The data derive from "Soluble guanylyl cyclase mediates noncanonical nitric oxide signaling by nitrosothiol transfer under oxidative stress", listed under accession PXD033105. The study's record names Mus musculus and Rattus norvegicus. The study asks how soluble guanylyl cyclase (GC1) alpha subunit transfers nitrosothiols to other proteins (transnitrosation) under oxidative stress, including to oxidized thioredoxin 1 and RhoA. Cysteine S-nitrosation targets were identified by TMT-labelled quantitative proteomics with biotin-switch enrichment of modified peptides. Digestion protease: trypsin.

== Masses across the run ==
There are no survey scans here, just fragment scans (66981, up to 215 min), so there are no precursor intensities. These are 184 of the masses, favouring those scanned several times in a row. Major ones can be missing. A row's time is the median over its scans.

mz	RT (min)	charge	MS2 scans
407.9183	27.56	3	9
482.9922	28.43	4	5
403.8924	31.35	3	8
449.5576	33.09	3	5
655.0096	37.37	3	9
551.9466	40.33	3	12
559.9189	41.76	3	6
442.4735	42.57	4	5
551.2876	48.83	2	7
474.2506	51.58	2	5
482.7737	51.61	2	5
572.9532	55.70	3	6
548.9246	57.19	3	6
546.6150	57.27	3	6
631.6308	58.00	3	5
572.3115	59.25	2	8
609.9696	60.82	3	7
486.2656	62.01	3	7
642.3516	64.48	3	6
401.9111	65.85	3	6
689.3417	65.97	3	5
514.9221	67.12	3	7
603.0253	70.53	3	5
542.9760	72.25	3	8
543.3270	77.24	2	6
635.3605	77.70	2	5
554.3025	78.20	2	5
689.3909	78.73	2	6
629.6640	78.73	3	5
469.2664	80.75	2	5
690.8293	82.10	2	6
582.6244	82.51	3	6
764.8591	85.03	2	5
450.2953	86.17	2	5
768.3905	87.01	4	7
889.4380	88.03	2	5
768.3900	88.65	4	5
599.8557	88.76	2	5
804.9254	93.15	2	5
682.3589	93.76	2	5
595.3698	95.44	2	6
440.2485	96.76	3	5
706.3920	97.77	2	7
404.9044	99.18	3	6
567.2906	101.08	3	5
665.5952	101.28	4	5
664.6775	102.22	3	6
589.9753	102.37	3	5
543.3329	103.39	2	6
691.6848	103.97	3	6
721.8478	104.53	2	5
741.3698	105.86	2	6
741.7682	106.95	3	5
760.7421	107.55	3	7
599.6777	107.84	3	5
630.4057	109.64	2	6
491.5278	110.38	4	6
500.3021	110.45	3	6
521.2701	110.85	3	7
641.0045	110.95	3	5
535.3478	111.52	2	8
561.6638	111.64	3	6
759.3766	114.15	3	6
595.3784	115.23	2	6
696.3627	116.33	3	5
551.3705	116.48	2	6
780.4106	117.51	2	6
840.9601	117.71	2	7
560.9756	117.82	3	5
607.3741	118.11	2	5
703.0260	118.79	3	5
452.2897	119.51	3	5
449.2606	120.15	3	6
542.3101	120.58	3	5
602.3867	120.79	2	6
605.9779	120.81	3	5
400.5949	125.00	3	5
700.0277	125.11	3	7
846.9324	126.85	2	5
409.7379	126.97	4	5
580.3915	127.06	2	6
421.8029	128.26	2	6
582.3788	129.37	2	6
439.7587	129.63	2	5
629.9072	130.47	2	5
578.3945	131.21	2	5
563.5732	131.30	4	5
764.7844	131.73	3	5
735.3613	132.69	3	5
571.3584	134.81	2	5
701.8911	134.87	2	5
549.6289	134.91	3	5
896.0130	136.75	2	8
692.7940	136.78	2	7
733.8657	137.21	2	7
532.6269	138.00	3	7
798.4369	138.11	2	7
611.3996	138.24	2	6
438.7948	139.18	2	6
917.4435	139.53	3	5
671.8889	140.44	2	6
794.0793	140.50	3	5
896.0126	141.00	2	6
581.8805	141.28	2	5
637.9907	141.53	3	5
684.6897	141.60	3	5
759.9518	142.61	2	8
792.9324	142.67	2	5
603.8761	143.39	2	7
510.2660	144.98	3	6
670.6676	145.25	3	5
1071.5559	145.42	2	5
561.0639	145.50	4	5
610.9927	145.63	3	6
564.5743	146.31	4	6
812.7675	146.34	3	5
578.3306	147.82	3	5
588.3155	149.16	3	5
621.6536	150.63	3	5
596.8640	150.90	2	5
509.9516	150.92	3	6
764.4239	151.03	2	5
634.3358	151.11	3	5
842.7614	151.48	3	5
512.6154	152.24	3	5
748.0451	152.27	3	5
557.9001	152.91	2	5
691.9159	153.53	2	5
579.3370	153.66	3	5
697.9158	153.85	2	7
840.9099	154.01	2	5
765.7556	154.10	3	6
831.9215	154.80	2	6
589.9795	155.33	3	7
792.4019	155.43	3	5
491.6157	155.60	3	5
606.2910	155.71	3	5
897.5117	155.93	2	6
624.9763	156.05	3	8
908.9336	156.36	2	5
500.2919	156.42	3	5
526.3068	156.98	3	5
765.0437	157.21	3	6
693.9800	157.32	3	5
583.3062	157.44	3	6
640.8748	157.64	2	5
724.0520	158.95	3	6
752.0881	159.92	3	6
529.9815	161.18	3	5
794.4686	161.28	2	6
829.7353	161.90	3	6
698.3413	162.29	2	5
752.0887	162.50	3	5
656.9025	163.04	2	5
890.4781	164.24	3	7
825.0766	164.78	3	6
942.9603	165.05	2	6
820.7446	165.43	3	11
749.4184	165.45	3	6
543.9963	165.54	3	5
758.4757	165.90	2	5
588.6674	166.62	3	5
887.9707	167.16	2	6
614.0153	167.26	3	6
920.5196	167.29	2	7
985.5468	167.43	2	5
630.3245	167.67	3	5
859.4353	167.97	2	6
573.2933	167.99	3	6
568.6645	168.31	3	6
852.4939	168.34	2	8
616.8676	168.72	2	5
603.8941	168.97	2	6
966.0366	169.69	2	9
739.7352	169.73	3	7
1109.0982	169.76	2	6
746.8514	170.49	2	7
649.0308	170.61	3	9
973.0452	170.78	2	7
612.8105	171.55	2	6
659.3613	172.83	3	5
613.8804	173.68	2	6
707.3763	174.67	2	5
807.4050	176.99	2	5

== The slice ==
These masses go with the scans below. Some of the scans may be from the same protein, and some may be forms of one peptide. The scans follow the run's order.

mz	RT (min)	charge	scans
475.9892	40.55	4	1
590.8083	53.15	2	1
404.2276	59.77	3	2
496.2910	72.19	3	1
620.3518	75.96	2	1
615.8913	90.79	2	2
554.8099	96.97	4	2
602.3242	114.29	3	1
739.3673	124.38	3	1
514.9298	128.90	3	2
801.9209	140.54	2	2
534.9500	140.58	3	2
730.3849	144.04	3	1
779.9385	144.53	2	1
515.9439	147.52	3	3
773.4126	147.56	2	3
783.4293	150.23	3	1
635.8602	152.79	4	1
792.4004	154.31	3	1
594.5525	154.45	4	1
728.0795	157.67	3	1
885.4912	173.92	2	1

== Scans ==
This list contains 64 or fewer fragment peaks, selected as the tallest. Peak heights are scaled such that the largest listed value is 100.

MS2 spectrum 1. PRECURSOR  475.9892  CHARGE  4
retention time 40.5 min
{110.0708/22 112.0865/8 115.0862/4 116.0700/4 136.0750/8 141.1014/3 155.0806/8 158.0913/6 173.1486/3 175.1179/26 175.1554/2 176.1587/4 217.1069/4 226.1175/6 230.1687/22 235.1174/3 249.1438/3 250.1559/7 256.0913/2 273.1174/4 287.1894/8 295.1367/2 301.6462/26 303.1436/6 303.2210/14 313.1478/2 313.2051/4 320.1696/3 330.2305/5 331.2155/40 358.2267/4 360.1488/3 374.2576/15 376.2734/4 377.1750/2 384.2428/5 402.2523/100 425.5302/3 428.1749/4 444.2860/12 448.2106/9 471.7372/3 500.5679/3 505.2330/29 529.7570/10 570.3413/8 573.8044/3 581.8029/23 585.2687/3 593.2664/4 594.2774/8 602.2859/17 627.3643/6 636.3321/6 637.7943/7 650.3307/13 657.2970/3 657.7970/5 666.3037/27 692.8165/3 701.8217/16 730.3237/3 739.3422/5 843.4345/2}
Shortlist:
1) [TMT6plex]-TAPAGSEYRHPGASDR (confidence 99%)
From: Pleiotropic regulator 1 (Plrg1, Q9WUC8, Rattus norvegicus)
Peak annotations:
175.1179,y1 +R
377.1750,y3 +SD
448.2106,y4 +A
505.2330,y5 +G
602.2859,y6 +P
301.6462,y6(2+)
739.3422,y7 +H
529.7570,y9(2+) +YR
594.2774,y10(2+) +E
637.7943,y11(2+) +S
425.5302,y11(3+)
666.3037,y12(2+) +G
701.8217,y13(2+) +A
500.5679,y14(3+) +P
331.2155,b1 +[TMT6plex]-T
402.2523,b2 +A
570.3413,b4 +PA
627.3643,b5 +G
843.4345,b7 +SE
581.8029,b9(2+) +YR
650.3307,b10(2+) +H
158.0913,y1-NH3
273.1174,y2-NH3
360.1488,y3-NH3
657.2970,y12-H2O(2+)
657.7970,y12-NH3(2+)
692.8165,y13-H2O(2+)
384.2428,b2-H2O
303.2210,a1
374.2576,a2
471.7372,prec-NH3(4+)
155.0806,PG internal
226.1175,PAG internal
235.1174,HP internal
313.1478,PAGS internal
320.1696,YR internal
428.1749,PGASD internal
110.0708,H immonium
112.0865,R-NH3 immonium
136.0750,Y immonium
230.1687,tag ion

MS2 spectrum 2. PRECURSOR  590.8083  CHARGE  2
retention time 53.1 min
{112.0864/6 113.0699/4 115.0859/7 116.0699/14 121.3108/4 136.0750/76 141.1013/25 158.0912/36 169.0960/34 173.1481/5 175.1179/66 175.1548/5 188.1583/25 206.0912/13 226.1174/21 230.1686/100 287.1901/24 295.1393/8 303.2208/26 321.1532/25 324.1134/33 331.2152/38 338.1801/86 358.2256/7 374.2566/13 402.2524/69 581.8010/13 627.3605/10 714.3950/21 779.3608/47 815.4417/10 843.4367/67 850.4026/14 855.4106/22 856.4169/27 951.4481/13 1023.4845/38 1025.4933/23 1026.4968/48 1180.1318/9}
Compared with scan 1, this peptide measures about 720.33 Da lighter. The peaks in common include scan 1's b1, b2, b5, b7 and y1.
Shortlist:
1) [TMT6plex]-TAPAGSEYR (confidence 99%)
From: Pleiotropic regulator 1 (Plrg1, Q9WUC8, Rattus norvegicus)
Peak annotations:
175.1179,y1 +R
338.1801,y2 +Y
779.3608,y7
850.4026,y8 +A
331.2152,b1 +[TMT6plex]-T
402.2524,b2 +A
627.3605,b5 +PAG
714.3950,b6 +S
843.4367,b7 +E
158.0912,y1-NH3
321.1532,y2-NH3
303.2208,a1
374.2566,a2
815.4417,a7
581.8010,prec-H2O(2+)
141.1013,AP-CO internal
169.0960,AP internal
226.1174,PAG internal
112.0864,R-NH3 immonium
136.0750,Y immonium
230.1686,tag ion

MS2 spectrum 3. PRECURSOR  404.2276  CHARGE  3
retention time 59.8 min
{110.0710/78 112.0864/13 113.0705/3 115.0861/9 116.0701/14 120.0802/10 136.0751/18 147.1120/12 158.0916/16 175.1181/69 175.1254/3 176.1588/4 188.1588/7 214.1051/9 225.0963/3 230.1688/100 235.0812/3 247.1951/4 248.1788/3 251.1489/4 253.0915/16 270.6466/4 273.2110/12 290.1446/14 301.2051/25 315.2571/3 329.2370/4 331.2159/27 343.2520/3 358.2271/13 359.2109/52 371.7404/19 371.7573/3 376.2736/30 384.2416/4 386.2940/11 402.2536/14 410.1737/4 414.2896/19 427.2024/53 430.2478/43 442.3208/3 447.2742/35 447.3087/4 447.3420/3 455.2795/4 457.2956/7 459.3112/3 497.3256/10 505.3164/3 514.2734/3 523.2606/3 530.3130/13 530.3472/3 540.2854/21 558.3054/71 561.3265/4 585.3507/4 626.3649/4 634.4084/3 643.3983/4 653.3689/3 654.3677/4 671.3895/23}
Shortlist:
1) [TMT6plex]-EAQLIHDR (confidence 99%)
From: Solute carrier family 12 member 7 (Slc12a7, Q5RK27, Rattus norvegicus)
Peak annotations:
175.1181,y1 +R
290.1446,y2 +D
427.2024,y3 +H
214.1051,y3(2+)
540.2854,y4 +I
270.6466,y4(2+)
653.3689,y5 +L
359.2109,b1 +[TMT6plex]-E
430.2478,b2 +A
558.3054,b3 +Q
671.3895,b4 +L
158.0916,y1-NH3
410.1737,y3-NH3
523.2606,y4-NH3
654.3677,b4-NH3
331.2159,a1
402.2536,a2
530.3130,a3
643.3983,a4
225.0963,HD-CO internal
251.1489,IH internal
253.0915,HD internal
110.0710,H immonium
112.0864,R-NH3 immonium
230.1688,tag ion

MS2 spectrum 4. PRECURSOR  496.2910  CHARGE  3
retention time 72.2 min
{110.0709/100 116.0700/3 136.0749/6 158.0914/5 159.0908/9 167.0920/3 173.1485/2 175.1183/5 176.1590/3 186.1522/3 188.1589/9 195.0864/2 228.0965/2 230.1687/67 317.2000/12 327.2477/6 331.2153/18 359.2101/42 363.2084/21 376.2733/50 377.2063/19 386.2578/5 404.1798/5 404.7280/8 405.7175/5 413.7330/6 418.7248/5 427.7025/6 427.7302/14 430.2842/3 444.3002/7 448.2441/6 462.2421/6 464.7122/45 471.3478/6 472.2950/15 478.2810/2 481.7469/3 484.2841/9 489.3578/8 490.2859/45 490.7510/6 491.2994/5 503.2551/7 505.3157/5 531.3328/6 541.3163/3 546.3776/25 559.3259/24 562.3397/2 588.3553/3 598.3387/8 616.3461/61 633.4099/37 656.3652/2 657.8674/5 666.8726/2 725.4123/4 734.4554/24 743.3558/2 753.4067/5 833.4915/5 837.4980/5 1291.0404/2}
Shortlist:
1) [TMT6plex]-EISGHTSGIK[TMT6plex] (confidence 99%)
From: Serine-threonine kinase receptor-associated protein (Strap, Q5XIG8, Rattus norvegicus)
Peak annotations:
376.2733,y1 +K[TMT6plex]
489.3578,y2 +I
546.3776,y3 +G
633.4099,y4 +S
734.4554,y5 +T
359.2101,b1 +[TMT6plex]-E
472.2950,b2 +I
559.3259,b3 +S
616.3461,b4 +G
753.4067,b5 +H
377.2063,b5(2+)
427.7302,b6(2+) +T
471.3478,y2-H2O
541.3163,b3-H2O
598.3387,b4-H2O
418.7248,b6-H2O(2+)
462.2421,b7-H2O(2+)
490.7510,b8-H2O(2+)
331.2153,a1
444.3002,a2
531.3328,a3
588.3553,a4
725.4123,a5
490.2859,prec-H2O(3+)
167.0920,GH-CO internal
195.0864,GH internal
110.0709,H immonium
230.1687,tag ion

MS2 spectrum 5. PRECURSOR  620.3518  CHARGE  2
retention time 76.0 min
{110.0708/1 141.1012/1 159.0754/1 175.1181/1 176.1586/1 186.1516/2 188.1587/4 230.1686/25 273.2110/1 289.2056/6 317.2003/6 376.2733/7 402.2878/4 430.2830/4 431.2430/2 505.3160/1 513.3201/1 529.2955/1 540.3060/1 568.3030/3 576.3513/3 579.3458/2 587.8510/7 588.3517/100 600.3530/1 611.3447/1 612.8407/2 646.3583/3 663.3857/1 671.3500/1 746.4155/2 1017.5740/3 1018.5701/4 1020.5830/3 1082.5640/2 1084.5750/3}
Shortlist:
1) [TMT6plex]-SLM[Oxidation]SAEK[TMT6plex] (confidence 99%)
From: Solute carrier family 12 member 7 (Slc12a7, Q5RK27, Rattus norvegicus)
Peak annotations:
376.2733,y1 +K[TMT6plex]
505.3160,y2 +E
576.3513,y3 +A
663.3857,y4 +S
317.2003,b1 +[TMT6plex]-S
430.2830,b2 +L
646.3583,y4-NH3
746.4155,y5-CH4SO
513.3201,b3-CH4SO
600.3530,b4-CH4SO
289.2056,a1
402.2878,a2
588.3517,prec-CH4SO(2+)
611.3447,prec-H2O(2+)
230.1686,tag ion

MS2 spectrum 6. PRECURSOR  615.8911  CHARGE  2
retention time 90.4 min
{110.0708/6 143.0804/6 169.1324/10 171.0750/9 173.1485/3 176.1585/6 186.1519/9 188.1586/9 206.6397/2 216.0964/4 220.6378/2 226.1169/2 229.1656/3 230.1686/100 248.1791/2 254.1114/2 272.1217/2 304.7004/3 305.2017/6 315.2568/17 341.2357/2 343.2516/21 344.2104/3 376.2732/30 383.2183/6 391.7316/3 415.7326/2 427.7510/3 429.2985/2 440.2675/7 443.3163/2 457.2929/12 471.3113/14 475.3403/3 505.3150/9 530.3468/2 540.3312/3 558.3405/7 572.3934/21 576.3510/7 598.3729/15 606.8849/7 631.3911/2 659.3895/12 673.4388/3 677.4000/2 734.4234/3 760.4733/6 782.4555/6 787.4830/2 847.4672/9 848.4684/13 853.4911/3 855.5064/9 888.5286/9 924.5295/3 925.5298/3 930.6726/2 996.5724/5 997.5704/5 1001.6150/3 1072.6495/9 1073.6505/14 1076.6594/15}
Shortlist:
1) [TMT6plex]-IQSTPVK[TMT6plex] (confidence 99%)
From: Ras-related protein Rab-1A (Rab1A, Q6NYB7, Rattus norvegicus)
Peak annotations:
376.2732,y1 +K[TMT6plex]
475.3403,y2 +V
572.3934,y3 +P
673.4388,y4 +T
760.4733,y5 +S
888.5286,y6 +Q
343.2516,b1 +[TMT6plex]-I
471.3113,b2 +Q
558.3405,b3 +S
659.3895,b4 +T
855.5064,b6 +PV
540.3312,b3-H2O
315.2568,a1
443.3163,a2
530.3468,a3
631.3911,a4
606.8849,prec-H2O(2+)
230.1686,tag ion

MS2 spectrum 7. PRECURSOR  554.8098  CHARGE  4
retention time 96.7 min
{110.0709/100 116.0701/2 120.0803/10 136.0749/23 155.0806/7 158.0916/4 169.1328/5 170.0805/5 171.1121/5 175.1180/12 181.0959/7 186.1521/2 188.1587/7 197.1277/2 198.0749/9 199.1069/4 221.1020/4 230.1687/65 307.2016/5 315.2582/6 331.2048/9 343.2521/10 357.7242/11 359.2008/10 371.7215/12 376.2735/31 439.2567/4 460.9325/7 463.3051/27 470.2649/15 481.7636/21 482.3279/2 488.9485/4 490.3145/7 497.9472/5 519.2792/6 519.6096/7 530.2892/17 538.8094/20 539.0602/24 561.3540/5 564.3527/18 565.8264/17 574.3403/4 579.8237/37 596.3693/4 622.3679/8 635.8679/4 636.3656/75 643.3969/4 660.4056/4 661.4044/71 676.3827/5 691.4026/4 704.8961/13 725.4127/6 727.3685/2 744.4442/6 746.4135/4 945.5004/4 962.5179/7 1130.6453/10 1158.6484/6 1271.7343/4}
Shortlist:
1) [TMT6plex]-LRNEYGPVLHM[Oxidation]PTSK[TMT6plex] (confidence 99%)
From: Pleiotropic regulator 1 (Plrg1, Q9WUC8, Rattus norvegicus)
Peak annotations:
376.2735,y1 +K[TMT6plex]
463.3051,y2 +S
564.3527,y3 +T
661.4044,y4 +P
331.2048,y4(2+)
945.5004,y6 +HM[Oxidation]
343.2521,b1 +[TMT6plex]-L
307.2016,b3(2+) +RN
371.7215,b4(2+) +E
962.5179,b6 +YG
481.7636,b6(2+)
530.2892,b7(2+) +P
1158.6484,b8 +V
579.8237,b8(2+)
1271.7343,b9 +L
636.3656,b9(2+)
704.8961,b10(2+) +H
470.2649,b10(3+)
519.2792,b11(3+) +M[Oxidation]
643.3969,y4-H2O
744.4442,y5-CH4SO
482.3279,b2-NH3
596.3693,b3-NH3
725.4127,b4-NH3
315.2582,a1
1130.6453,a8
538.8094,prec-CH4SO(4+)
155.0806,GP internal
169.1328,PV-CO internal
171.1121,PT-CO internal
181.0959,PT-H2O internal
197.1277,PV internal
199.1069,PT internal
110.0709,H immonium
136.0749,Y immonium
230.1687,tag ion
519.6096,b11(3+) isotope
539.0602,prec-CH4SO(4+) isotope

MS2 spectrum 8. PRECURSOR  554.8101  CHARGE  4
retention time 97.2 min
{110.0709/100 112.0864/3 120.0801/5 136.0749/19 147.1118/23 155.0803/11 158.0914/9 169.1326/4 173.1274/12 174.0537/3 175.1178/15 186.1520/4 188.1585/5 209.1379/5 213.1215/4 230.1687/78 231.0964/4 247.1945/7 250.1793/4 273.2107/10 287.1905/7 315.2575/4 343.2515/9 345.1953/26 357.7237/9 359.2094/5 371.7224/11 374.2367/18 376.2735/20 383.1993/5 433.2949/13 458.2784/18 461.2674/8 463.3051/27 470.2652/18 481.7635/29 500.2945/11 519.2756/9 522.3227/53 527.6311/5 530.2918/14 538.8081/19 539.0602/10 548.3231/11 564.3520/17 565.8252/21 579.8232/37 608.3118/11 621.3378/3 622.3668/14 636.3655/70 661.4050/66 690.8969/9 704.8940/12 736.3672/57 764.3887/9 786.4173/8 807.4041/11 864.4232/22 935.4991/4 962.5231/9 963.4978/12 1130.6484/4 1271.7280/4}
Same precursor as scan 7 and at about the same time. Shared peaks include scan 7's b9(2+), b10(2+), b10(3+), b11(3+), y1, y2, y3 and y4.
Shortlist:
1) [TMT6plex]-LRNEYGPVLHM[Oxidation]PTSK[TMT6plex] (confidence 99%)
From: Pleiotropic regulator 1 (Plrg1, Q9WUC8, Rattus norvegicus)
Peak annotations:
376.2735,y1 +K[TMT6plex]
463.3051,y2 +S
564.3520,y3 +T
661.4050,y4 +P
343.2515,b1 +[TMT6plex]-L
250.1793,b2(2+) +R
371.7224,b4(2+) +NE
962.5231,b6 +YG
481.7635,b6(2+)
530.2918,b7(2+) +P
579.8232,b8(2+) +V
1271.7280,b9 +L
636.3655,b9(2+)
704.8940,b10(2+) +H
470.2652,b10(3+)
519.2756,b11(3+) +M[Oxidation]
315.2575,a1
538.8081,prec-CH4SO(4+)
155.0803,GP internal
110.0709,H immonium
112.0864,R-NH3 immonium
136.0749,Y immonium
230.1687,tag ion
539.0602,prec-CH4SO(4+) isotope

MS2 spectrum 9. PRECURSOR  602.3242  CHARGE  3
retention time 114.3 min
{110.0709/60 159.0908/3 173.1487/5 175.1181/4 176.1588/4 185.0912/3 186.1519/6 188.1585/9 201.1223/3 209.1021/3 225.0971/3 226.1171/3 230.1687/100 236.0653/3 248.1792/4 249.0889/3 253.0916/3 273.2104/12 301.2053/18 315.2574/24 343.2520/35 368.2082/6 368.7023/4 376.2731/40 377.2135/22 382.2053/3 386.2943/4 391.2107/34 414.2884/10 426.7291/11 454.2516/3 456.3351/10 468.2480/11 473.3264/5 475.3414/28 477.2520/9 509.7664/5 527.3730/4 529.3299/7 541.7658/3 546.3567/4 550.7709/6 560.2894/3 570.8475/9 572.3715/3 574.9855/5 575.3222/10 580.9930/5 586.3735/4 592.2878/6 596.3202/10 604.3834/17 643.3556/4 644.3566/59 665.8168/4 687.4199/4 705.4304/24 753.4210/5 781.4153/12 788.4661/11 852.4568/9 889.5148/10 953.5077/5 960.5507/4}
Shortlist:
1) [TMT6plex]-LWDHATM[Oxidation]TEVK[TMT6plex] (confidence 99%)
From: Serine-threonine kinase receptor-associated protein (Strap, Q5XIG8, Rattus norvegicus)
Peak annotations:
376.2731,y1 +K[TMT6plex]
475.3414,y2 +V
604.3834,y3 +E
705.4304,y4 +T
343.2520,b1 +[TMT6plex]-L
529.3299,b2 +W
644.3566,b3 +D
781.4153,b4 +H
391.2107,b4(2+)
852.4568,b5 +A
426.7291,b5(2+)
953.5077,b6 +T
477.2520,b6(2+)
550.7709,b7(2+) +M[Oxidation]
665.8168,b9(2+) +TE
586.3735,y3-H2O
687.4199,y4-H2O
788.4661,y5-CH4SO
889.5148,y6-CH4SO
960.5507,y7-CH4SO
382.2053,b4-H2O(2+)
468.2480,b6-H2O(2+)
541.7658,b7-H2O(2+)
592.2878,b8-H2O(2+)
315.2574,a1
753.4210,a4
580.9930,prec-CH4SO(3+)
596.3202,prec-H2O(3+)
209.1021,HA internal
225.0971,DH-CO internal
249.0889,TM[Oxidation] internal
253.0916,DH internal
110.0709,H immonium
159.0908,W immonium
230.1687,tag ion

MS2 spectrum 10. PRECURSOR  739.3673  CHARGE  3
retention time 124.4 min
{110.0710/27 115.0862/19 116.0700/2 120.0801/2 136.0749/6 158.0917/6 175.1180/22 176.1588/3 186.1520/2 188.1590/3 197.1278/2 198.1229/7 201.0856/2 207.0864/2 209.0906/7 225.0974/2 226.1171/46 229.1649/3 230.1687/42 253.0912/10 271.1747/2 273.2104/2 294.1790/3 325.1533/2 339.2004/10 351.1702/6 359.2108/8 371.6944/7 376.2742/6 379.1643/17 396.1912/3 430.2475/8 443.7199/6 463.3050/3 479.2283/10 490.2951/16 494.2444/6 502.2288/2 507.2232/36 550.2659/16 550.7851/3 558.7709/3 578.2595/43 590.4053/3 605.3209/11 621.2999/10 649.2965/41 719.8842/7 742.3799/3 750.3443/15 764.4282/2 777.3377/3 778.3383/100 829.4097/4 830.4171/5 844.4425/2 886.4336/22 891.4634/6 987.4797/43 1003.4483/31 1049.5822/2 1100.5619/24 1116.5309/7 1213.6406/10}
Shortlist:
1) [TMT6plex]-C[Methylthio]QAAEPQIITGSHDTTIR (confidence 99%)
From: Pleiotropic regulator 1 (Plrg1, Q9WUC8, Rattus norvegicus)
Peak annotations:
175.1180,y1 +R
490.2951,y4 +TTI
605.3209,y5 +D
742.3799,y6 +H
371.6944,y6(2+)
829.4097,y7 +S
886.4336,y8 +G
443.7199,y8(2+)
987.4797,y9 +T
494.2444,y9(2+)
1100.5619,y10 +I
550.7851,y10(2+)
1213.6406,y11 +I
719.8842,y13(2+) +PQ
379.1643,b1 +[TMT6plex]-C[Methylthio]
507.2232,b2 +Q
578.2595,b3 +A
649.2965,b4 +A
778.3383,b5 +E
1003.4483,b7 +PQ
1116.5309,b8 +I
158.0917,y1-NH3
271.1747,y2-NH3
351.1702,a1
479.2283,a2
550.2659,a3
621.2999,a4
750.3443,a5
198.1229,PQ-CO internal
201.0856,AE internal
207.0864,SH-H2O internal
225.0974,SH internal
226.1171,PQ internal
253.0912,HD internal
339.2004,PQI internal
110.0710,H immonium
230.1687,tag ion

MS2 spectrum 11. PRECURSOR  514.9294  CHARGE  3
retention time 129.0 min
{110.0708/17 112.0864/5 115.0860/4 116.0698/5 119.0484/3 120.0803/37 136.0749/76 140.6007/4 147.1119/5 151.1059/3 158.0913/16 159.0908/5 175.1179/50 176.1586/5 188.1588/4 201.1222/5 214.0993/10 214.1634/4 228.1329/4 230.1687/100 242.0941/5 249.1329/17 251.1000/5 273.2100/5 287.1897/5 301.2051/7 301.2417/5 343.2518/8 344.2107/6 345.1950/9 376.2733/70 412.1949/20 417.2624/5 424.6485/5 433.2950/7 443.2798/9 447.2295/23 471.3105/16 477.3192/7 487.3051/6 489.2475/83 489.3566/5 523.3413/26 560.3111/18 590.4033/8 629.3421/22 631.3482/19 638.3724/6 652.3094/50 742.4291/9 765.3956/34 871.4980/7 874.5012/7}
Shortlist:
1) [TMT6plex]-GSDYLM[Oxidation]ALGSQR (confidence 99%)
From: Pyridoxal kinase (Pdxk, O35331, Rattus norvegicus)
Peak annotations:
175.1179,y1 +R
447.2295,y4 +GSQ
560.3111,y5 +L
631.3482,y6 +A
287.1897,b1 +[TMT6plex]-G
489.2475,b3 +SD
652.3094,b4 +Y
765.3956,b5 +L
158.0913,y1-NH3
112.0864,R-NH3 immonium
136.0749,Y immonium
230.1687,tag ion

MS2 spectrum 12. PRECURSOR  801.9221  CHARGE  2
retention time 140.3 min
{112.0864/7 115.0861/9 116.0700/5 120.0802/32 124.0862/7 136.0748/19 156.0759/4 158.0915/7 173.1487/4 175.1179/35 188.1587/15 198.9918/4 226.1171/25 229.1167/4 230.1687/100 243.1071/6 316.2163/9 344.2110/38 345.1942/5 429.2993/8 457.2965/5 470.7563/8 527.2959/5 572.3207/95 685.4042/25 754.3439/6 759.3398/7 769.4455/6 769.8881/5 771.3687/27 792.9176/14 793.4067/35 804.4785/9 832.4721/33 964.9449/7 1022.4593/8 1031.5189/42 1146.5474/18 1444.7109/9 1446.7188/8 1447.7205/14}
Shortlist:
1) [TMT6plex]-NIDLFPQNQER (confidence 99%)
From: Solute carrier family 12 member 7 (Slc12a7, Q5RK27, Rattus norvegicus)
Peak annotations:
175.1179,y1 +R
771.3687,y6
1031.5189,y8 +LF
1146.5474,y9 +D
344.2110,b1 +[TMT6plex]-N
457.2965,b2 +I
572.3207,b3 +D
685.4042,b4 +L
832.4721,b5 +F
158.0915,y1-NH3
754.3439,y6-NH3
316.2163,a1
429.2993,a2
804.4785,a5
792.9176,prec-H2O(2+)
793.4067,prec-NH3(2+)
226.1171,PQ internal
229.1167,ID internal
243.1071,QN internal
112.0864,R-NH3 immonium
120.0802,F immonium
230.1687,tag ion

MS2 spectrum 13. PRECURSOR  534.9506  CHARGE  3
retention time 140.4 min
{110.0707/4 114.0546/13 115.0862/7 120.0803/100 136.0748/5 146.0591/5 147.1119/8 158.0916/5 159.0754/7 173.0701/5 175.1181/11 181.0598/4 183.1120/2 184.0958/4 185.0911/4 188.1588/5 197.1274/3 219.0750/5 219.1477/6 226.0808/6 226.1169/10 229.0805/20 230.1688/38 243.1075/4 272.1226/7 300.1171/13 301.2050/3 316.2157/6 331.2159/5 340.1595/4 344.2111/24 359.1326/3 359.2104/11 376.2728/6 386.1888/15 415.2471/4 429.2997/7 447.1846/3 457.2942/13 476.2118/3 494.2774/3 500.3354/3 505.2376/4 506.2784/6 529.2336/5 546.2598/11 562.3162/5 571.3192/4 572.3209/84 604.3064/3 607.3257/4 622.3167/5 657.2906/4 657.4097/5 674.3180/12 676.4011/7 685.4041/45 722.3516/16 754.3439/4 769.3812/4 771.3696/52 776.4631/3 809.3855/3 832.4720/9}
Same neutral mass as scan 12, at another charge and at about the same time. The peaks in common include that scan's b1, b2, b3, b4, b5, y1 and y6.
Shortlist:
1) [TMT6plex]-NIDLFPQNQER (confidence 99%)
From: Solute carrier family 12 member 7 (Slc12a7, Q5RK27, Rattus norvegicus)
Peak annotations:
175.1181,y1 +R
546.2598,y4 +NQE
674.3180,y5 +Q
771.3696,y6 +P
386.1888,y6(2+)
344.2111,b1 +[TMT6plex]-N
457.2942,b2 +I
572.3209,b3 +D
685.4041,b4 +L
832.4720,b5 +F
158.0916,y1-NH3
529.2336,y4-NH3
657.2906,y5-NH3
754.3439,y6-NH3
316.2157,a1
429.2997,a2
657.4097,a4
226.1169,PQ internal
243.1075,QN internal
340.1595,PQN internal
120.0803,F immonium
230.1688,tag ion

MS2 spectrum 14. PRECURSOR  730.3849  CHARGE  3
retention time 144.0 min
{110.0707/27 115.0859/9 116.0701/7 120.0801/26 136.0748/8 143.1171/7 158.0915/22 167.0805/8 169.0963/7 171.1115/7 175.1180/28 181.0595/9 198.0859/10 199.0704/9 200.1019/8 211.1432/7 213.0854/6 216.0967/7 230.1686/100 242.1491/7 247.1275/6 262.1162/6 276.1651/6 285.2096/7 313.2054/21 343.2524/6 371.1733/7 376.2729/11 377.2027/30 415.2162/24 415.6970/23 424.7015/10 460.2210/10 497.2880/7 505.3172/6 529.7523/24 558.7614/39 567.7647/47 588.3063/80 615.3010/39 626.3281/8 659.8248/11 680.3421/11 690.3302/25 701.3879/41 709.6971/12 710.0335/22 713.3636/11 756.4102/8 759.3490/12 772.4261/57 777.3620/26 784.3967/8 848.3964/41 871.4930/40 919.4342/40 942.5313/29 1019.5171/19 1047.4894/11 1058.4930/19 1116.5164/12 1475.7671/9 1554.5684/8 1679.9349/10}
Shortlist:
1) [TMT6plex]-M[Oxidation]PSESAAQSLAVALPSQTR (confidence 99%)
From: Pleiotropic regulator 1 (Plrg1, Q9WUC8, Rattus norvegicus)
Peak annotations:
175.1180,y1 +R
276.1651,y2 +T
588.3063,y5 +PSQ
701.3879,y6 +L
772.4261,y7 +A
871.4930,y8 +V
942.5313,y9 +A
377.2027,b1 +[TMT6plex]-M[Oxidation]
690.3302,b4 +PSE
777.3620,b5 +S
848.3964,b6 +A
919.4342,b7 +A
1047.4894,b8 +Q
158.0915,y1-NH3
497.2880,b3-CH4SO
626.3281,b4-CH4SO
713.3636,b5-CH4SO
759.3490,b5-H2O
784.3967,b6-CH4SO
1116.5164,b9-H2O
143.1171,AV-CO internal
171.1115,AV internal
198.0859,QS-H2O internal
200.1019,AQ internal
211.1432,LP internal
216.0967,QS internal
242.1491,AVA internal
230.1686,tag ion

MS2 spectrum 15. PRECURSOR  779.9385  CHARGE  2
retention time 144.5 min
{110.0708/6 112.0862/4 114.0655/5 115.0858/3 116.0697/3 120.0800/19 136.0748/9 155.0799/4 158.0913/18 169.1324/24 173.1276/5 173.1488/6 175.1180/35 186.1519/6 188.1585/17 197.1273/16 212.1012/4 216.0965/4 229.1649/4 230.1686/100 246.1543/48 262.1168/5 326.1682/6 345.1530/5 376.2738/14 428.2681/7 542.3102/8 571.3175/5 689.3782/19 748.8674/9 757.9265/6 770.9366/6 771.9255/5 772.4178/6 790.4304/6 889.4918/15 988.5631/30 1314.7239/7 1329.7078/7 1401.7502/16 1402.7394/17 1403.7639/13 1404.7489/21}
Shortlist:
1) [TMT6plex]-PTNFTVVPVEAR (confidence 99%)
From: Solute carrier family 12 member 7 (Slc12a7, Q5RK27, Rattus norvegicus)
Peak annotations:
175.1180,y1 +R
246.1543,y2 +A
571.3175,y5 +PVE
428.2681,b2 +[TMT6plex]-PT
542.3102,b3 +N
689.3782,b4 +F
790.4304,b5 +T
889.4918,b6 +V
988.5631,b7 +V
158.0913,y1-NH3
772.4178,b5-H2O
770.9366,prec-H2O(2+)
326.1682,PVE internal
112.0862,R-NH3 immonium
120.0800,F immonium
230.1686,tag ion

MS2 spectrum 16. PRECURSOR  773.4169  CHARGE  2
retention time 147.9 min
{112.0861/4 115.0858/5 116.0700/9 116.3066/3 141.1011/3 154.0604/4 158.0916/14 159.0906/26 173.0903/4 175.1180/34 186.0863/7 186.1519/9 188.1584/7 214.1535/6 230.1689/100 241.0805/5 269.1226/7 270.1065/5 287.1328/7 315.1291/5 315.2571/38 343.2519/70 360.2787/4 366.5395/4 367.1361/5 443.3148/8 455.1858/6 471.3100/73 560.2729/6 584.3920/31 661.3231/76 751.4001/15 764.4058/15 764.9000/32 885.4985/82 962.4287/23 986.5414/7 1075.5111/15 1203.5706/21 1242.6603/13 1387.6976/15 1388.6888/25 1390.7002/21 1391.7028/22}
Shortlist:
1) [TMT6plex]-LQIWDTAGQER (confidence 45%)
2) [TMT6plex]-LQLWDTAGQER (confidence 45%)
From: Ras-related protein Rab-1A (Rab1A, Q6NYB7, Rattus norvegicus) (or a close relative)
Peak annotations under the best match:
175.1180,y1 +R
560.2729,y5
661.3231,y6 +T
962.4287,y8 +WD
1075.5111,y9 +I
1203.5706,y10 +Q
343.2519,b1 +[TMT6plex]-L
471.3100,b2 +Q
584.3920,b3 +I
885.4985,b5 +WD
986.5414,b6 +T
1242.6603,b9 +AGQ
158.0916,y1-NH3
287.1328,y2-NH3
315.2571,a1
443.3148,a2
764.4058,prec-H2O(2+)
764.9000,prec-NH3(2+)
173.0903,TA internal
186.0863,GQ internal
315.1291,GQE internal
112.0861,R-NH3 immonium
159.0906,W immonium
230.1689,tag ion

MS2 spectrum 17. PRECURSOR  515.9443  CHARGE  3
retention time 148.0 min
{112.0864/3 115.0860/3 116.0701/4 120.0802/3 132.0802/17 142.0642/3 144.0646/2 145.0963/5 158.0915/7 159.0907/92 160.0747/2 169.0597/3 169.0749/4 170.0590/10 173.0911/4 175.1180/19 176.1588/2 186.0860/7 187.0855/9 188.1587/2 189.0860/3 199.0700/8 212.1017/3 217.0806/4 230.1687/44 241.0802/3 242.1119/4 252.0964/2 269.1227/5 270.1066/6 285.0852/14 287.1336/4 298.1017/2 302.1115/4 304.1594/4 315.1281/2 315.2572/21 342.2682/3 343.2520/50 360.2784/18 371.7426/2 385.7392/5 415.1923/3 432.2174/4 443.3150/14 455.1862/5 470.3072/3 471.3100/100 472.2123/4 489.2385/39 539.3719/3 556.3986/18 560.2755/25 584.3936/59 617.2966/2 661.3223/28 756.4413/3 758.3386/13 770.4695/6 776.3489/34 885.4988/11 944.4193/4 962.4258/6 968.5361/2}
Shortlist:
1) [TMT6plex]-LQIWDTAGQER (confidence 50%)
2) [TMT6plex]-LQLWDTAGQER (confidence 50%)
From: Ras-related protein Rab-1A (Rab1A, Q6NYB7, Rattus norvegicus) (or a close relative)
Peak annotations under the best match:
175.1180,y1 +R
304.1594,y2 +E
432.2174,y3 +Q
489.2385,y4 +G
560.2755,y5 +A
661.3223,y6 +T
776.3489,y7 +D
962.4258,y8 +W
343.2520,b1 +[TMT6plex]-L
471.3100,b2 +Q
584.3936,b3 +I
770.4695,b4 +W
885.4988,b5 +D
158.0915,y1-NH3
287.1336,y2-NH3
415.1923,y3-NH3
472.2123,y4-NH3
758.3386,y7-H2O
944.4193,y8-H2O
968.5361,b6-H2O
315.2572,a1
443.3150,a2
556.3986,a3
145.0963,TA-CO internal
173.0911,TA internal
186.0860,GQ internal
189.0860,DT-CO internal
199.0700,DT-H2O internal
217.0806,DT internal
302.1115,WD internal
315.1281,GQE internal
112.0864,R-NH3 immonium
159.0907,W immonium
230.1687,tag ion

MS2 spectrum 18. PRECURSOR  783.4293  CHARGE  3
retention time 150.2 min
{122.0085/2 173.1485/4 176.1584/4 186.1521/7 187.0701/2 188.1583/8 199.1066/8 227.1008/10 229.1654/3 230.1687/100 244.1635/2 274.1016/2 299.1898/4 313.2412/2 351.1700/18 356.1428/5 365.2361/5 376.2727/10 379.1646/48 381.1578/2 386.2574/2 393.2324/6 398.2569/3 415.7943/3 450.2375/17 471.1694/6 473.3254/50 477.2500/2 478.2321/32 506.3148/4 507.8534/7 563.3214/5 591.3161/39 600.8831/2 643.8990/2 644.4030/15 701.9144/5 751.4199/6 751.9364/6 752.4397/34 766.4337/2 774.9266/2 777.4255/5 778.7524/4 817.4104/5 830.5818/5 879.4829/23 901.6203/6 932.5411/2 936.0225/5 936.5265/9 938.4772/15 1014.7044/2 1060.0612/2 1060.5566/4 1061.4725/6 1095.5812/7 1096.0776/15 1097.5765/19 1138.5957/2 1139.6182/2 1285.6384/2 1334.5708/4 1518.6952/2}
Shortlist:
1) [TMT6plex]-C[Methylthio]VLPEEDSGELAK[TMT6plex]PK[TMT6plex] (confidence 99%)
From: Serine-threonine kinase receptor-associated protein (Strap, Q5XIG8, Rattus norvegicus)
Peak annotations:
376.2727,y1 +K[TMT6plex]
473.3254,y2 +P
830.5818,y3 +K[TMT6plex]
415.7943,y3(2+)
901.6203,y4 +A
1014.7044,y5 +L
507.8534,y5(2+)
600.8831,y7(2+) +GE
644.4030,y8(2+) +S
701.9144,y9(2+) +D
766.4337,y10(2+) +E
879.4829,y12(2+) +PE
936.0225,y13(2+) +L
379.1646,b1 +[TMT6plex]-C[Methylthio]
478.2321,b2 +V
591.3161,b3 +L
817.4104,b5 +PE
1061.4725,b7 +ED
1334.5708,b10 +SGE
1518.6952,b12 +LA
938.4772,b13(2+) +K[TMT6plex]
351.1700,a1
450.2375,a2
563.3214,a3
777.4255,prec-H2O(3+)
187.0701,GE internal
199.1066,PE-CO internal
227.1008,PE internal
274.1016,SGE internal
356.1428,PEE internal
471.1694,PEED internal
230.1687,tag ion
936.5265,y13(2+) isotope

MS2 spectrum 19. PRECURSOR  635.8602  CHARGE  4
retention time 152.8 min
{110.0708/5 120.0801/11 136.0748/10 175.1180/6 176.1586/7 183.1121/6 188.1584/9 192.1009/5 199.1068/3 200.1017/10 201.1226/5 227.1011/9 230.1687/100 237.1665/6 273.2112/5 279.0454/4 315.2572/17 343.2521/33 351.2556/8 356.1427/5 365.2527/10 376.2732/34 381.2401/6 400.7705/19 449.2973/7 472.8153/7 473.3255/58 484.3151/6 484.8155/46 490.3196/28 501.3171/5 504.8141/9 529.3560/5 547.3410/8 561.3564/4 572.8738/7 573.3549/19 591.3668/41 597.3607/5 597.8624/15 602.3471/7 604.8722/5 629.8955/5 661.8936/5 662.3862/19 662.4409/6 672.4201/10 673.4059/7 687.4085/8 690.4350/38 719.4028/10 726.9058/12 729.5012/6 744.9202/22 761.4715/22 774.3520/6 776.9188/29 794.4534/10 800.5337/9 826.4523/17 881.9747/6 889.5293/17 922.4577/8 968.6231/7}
Shortlist:
1) [TMT6plex]-IFTVAQVDDNSIQM[Oxidation]K[TMT6plex]K[TMT6plex] (confidence 99%)
From: Solute carrier family 12 member 7 (Slc12a7, Q5RK27, Rattus norvegicus)
Peak annotations:
376.2732,y1 +K[TMT6plex]
504.8141,y4(2+) +QM[Oxidation]K[TMT6plex]
561.3564,y5(2+) +I
604.8722,y6(2+) +S
661.8936,y7(2+) +N
719.4028,y8(2+) +D
776.9188,y9(2+) +D
826.4523,y10(2+) +V
343.2521,b1 +[TMT6plex]-I
490.3196,b2 +F
591.3668,b3 +T
690.4350,b4 +V
761.4715,b5 +A
889.5293,b6 +Q
472.8153,y4-CH4SO(2+)
529.3560,y5-CH4SO(2+)
572.8738,y6-CH4SO(2+)
629.8955,y7-CH4SO(2+)
687.4085,y8-CH4SO(2+)
744.9202,y9-CH4SO(2+)
794.4534,y10-CH4SO(2+)
881.9747,y11-NH3(2+)
573.3549,b3-H2O
672.4201,b4-H2O
315.2572,a1
662.4409,a4
120.0801,F immonium
230.1687,tag ion
Probably mixed in: [TMT6plex]-K[TMT6plex]AAAPAPEEEM[Oxidation]DEC[Methylthio]EQALAAEPK[TMT6plex]/5 at m/z 636.32, with y2 473.3255, y4 673.4059, b3 729.5012, b4 800.5337, b6 968.6231

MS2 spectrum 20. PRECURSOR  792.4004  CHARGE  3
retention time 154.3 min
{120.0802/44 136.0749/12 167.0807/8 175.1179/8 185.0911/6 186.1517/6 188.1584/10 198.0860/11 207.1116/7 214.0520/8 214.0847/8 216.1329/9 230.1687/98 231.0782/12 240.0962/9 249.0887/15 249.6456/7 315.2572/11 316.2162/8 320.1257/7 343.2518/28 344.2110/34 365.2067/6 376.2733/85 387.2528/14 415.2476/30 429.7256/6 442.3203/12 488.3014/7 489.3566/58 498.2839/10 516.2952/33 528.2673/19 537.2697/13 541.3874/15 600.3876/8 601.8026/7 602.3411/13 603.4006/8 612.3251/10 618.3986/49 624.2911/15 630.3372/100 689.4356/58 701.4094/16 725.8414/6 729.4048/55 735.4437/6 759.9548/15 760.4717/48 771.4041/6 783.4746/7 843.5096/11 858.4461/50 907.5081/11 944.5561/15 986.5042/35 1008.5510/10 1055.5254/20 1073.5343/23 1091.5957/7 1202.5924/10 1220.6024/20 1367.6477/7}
Shortlist:
1) [TMT6plex]-NATNVEQSFM[Oxidation]TM[Oxidation]AAEIK[TMT6plex] (confidence 99%)
From: Ras-related protein Rab-1A (Rab1A, Q6NYB7, Rattus norvegicus)
Peak annotations:
376.2733,y1 +K[TMT6plex]
489.3566,y2 +I
618.3986,y3 +E
689.4356,y4 +A
760.4717,y5 +A
907.5081,y6 +M[Oxidation]
1008.5510,y7 +T
344.2110,b1 +[TMT6plex]-N
415.2476,b2 +A
516.2952,b3 +T
630.3372,b4 +N
729.4048,b5 +V
858.4461,b6 +E
986.5042,b7 +Q
1073.5343,b8 +S
1220.6024,b9 +F
1367.6477,b10 +M[Oxidation]
600.3876,y3-H2O
843.5096,y6-CH4SO
944.5561,y7-CH4SO
1091.5957,y8-CH4SO
498.2839,b3-H2O
612.3251,b4-H2O
1055.5254,b8-H2O
1202.5924,b9-H2O
316.2162,a1
387.2528,a2
488.3014,a3
602.3411,a4
701.4094,a5
231.0782,M[Oxidation]T-H2O internal
249.0887,M[Oxidation]T internal
320.1257,TM[Oxidation]A internal
120.0802,F immonium
230.1687,tag ion

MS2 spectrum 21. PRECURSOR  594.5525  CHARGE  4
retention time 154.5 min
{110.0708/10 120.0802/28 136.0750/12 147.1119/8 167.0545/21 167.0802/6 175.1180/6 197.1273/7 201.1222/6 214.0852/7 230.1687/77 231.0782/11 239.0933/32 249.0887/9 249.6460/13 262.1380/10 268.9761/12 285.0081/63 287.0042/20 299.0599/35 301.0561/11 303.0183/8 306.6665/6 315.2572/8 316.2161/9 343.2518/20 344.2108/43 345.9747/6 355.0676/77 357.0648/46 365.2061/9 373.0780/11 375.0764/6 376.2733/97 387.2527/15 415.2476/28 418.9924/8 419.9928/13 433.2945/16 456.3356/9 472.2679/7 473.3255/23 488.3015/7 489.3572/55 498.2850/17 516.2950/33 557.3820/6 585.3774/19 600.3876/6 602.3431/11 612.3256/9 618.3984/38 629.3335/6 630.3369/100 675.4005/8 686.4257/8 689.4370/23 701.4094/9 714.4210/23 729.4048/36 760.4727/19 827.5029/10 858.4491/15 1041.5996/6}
Same neutral mass as scan 20, at another charge and at about the same time. Recurring here: that scan's b4, b5, b6, y1, y2, y3, y4 and y5.
Shortlist:
1) [TMT6plex]-NATNVEQSFM[Oxidation]TM[Oxidation]AAEIK[TMT6plex] (confidence 99%)
From: Ras-related protein Rab-1A (Rab1A, Q6NYB7, Rattus norvegicus)
Peak annotations:
376.2733,y1 +K[TMT6plex]
489.3572,y2 +I
618.3984,y3 +E
689.4370,y4 +A
760.4727,y5 +A
344.2108,b1 +[TMT6plex]-N
415.2476,b2 +A
516.2950,b3 +T
630.3369,b4 +N
729.4048,b5 +V
858.4491,b6 +E
600.3876,y3-H2O
498.2850,b3-H2O
612.3256,b4-H2O
316.2161,a1
387.2527,a2
488.3015,a3
602.3431,a4
701.4094,a5
231.0782,M[Oxidation]T-H2O internal
249.0887,M[Oxidation]T internal
120.0802,F immonium
230.1687,tag ion

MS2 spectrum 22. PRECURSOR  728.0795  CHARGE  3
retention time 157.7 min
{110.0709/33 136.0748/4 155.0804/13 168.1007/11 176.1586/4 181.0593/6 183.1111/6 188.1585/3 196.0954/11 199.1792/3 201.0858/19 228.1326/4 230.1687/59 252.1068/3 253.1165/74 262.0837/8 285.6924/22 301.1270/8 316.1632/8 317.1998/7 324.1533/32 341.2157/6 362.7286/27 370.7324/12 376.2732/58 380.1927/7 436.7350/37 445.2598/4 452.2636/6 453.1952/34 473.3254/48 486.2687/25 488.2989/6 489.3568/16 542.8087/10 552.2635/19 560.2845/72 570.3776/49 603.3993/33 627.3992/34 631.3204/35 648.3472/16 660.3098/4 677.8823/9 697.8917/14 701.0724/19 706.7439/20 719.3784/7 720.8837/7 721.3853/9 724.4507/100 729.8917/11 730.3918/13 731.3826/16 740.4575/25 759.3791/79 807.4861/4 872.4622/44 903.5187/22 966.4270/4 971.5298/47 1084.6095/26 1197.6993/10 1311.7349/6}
Shortlist:
1) [TMT6plex]-SQDAQLVLLNM[Oxidation]PGPPK[TMT6plex] (confidence 99%)
From: Solute carrier family 12 member 7 (Slc12a7, Q5RK27, Rattus norvegicus)
Peak annotations:
376.2732,y1 +K[TMT6plex]
473.3254,y2 +P
570.3776,y3 +P
285.6924,y3(2+)
627.3992,y4 +G
724.4507,y5 +P
362.7286,y5(2+)
317.1998,b1 +[TMT6plex]-S
445.2598,b2 +Q
560.2845,b3 +D
631.3204,b4 +A
759.3791,b5 +Q
872.4622,b6 +L
971.5298,b7 +V
1084.6095,b8 +L
1197.6993,b9 +L
1311.7349,b10 +N
807.4861,y6-CH4SO
731.3826,a5
706.7439,prec-CH4SO(3+)
155.0804,PG internal
228.1326,LN internal
262.0837,NM[Oxidation] internal
341.2157,QLV internal
230.1687,tag ion

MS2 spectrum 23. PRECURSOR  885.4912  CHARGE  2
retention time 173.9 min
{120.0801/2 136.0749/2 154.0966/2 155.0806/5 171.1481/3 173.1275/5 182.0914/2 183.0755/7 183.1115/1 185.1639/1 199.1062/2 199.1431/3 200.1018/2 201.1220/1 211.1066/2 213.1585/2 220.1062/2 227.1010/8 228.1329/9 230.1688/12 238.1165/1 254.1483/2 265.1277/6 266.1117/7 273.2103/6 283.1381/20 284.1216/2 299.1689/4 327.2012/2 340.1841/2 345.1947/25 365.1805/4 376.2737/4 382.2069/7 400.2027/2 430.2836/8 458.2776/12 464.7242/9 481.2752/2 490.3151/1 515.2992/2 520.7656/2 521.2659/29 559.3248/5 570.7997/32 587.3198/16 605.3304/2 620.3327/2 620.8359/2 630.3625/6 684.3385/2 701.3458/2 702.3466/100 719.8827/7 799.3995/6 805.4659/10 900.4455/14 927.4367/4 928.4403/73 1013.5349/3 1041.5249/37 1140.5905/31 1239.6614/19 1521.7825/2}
Shortlist:
1) [TMT6plex]-DIEDPEIVVQATVL (confidence 90%)
From: Pyridoxal kinase (Pdxk, O35331, Rattus norvegicus)
Peak annotations:
345.1947,b1 +[TMT6plex]-D
458.2776,b2 +I
587.3198,b3 +E
702.3466,b4 +D
799.3995,b5 +P
928.4403,b6 +E
1041.5249,b7 +I
1140.5905,b8 +V
1239.6614,b9 +V
213.1585,y2-H2O
684.3385,b4-H2O
1521.7825,b12-H2O
430.2836,a2
559.3248,a3
900.4455,a6
1013.5349,a7
171.1481,VV-CO internal
173.1275,TV-CO internal
183.1115,TV-H2O internal
199.1062,PE-CO internal
199.1431,VV internal
200.1018,QA internal
201.1220,TV internal
227.1010,PE internal
228.1329,VQ internal
299.1689,VQA internal
327.2012,VVQ internal
340.1841,PEI internal
230.1688,tag ion

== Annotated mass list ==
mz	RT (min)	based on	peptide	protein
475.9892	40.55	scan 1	[TMT6plex]-TAPAGSEYRHPGASDR	Plrg1
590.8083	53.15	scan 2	[TMT6plex]-TAPAGSEYR	Plrg1
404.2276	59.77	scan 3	[TMT6plex]-EAQLIHDR	Slc12a7
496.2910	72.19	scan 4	[TMT6plex]-EISGHTSGIK[TMT6plex]	Strap
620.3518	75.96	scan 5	[TMT6plex]-SLM[Oxidation]SAEK[TMT6plex]	Slc12a7
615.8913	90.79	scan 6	[TMT6plex]-IQSTPVK[TMT6plex]	Rab1A
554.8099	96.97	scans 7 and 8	[TMT6plex]-LRNEYGPVLHM[Oxidation]PTSK[TMT6plex]	Plrg1
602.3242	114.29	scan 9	[TMT6plex]-LWDHATM[Oxidation]TEVK[TMT6plex]	Strap
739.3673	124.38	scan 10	[TMT6plex]-C[Methylthio]QAAEPQIITGSHDTTIR	Plrg1
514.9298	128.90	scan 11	[TMT6plex]-GSDYLM[Oxidation]ALGSQR	Pdxk
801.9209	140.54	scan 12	[TMT6plex]-NIDLFPQNQER	Slc12a7
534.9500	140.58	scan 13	[TMT6plex]-NIDLFPQNQER	Slc12a7
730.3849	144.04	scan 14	[TMT6plex]-M[Oxidation]PSESAAQSLAVALPSQTR	Plrg1
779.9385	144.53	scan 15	[TMT6plex]-PTNFTVVPVEAR	Slc12a7
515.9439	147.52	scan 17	[TMT6plex]-LQIWDTAGQER (I or L uncertain)	Rab1A (or a close relative)
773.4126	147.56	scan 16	[TMT6plex]-LQIWDTAGQER (I or L uncertain)	Rab1A (or a close relative)
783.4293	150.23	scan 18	[TMT6plex]-C[Methylthio]VLPEEDSGELAK[TMT6plex]PK[TMT6plex]	Strap
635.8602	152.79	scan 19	[TMT6plex]-IFTVAQVDDNSIQM[Oxidation]K[TMT6plex]K[TMT6plex]	Slc12a7
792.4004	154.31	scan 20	[TMT6plex]-NATNVEQSFM[Oxidation]TM[Oxidation]AAEIK[TMT6plex]	Rab1A
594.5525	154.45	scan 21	[TMT6plex]-NATNVEQSFM[Oxidation]TM[Oxidation]AAEIK[TMT6plex]	Rab1A
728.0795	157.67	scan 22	[TMT6plex]-SQDAQLVLLNM[Oxidation]PGPPK[TMT6plex]	Slc12a7
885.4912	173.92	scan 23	[TMT6plex]-DIEDPEIVVQATVL	Pdxk

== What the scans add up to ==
- Scans 1, 2, 7, 8, 10 and 14: 5 peptides of Pleiotropic regulator 1 (Plrg1, Q9WUC8, Rattus norvegicus). These scans cover residues 48-62, 117-135, 141-156 and 338-355 of its 514 residues.
- Scans 3, 5, 12, 13, 15, 19 and 22: 6 peptides of Solute carrier family 12 member 7 (Slc12a7, Q5RK27, Rattus norvegicus). These scans cover residues 2-13, 751-757, 830-840, 878-893, 949-956 and 1031-1046 of its 1083 residues.
- Scans 4, 9 and 18: 3 peptides of Serine-threonine kinase receptor-associated protein (Strap, Q5XIG8, Rattus norvegicus). These scans cover residues 138-147, 168-178 and 305-319 of its 350 residues.
- Scans 6, 16, 17, 20 and 21: 3 peptides of Ras-related protein Rab-1A (Rab1A, Q6NYB7, Rattus norvegicus). These scans cover residues 62-72, 157-173 and 192-198 of its 205 residues. 1 of the peptides could also come from a close relative.
- Scans 11 and 23: 2 peptides of Pyridoxal kinase (Pdxk, O35331, Rattus norvegicus). These scans cover residues 195-206 and 299-312 of its 312 residues.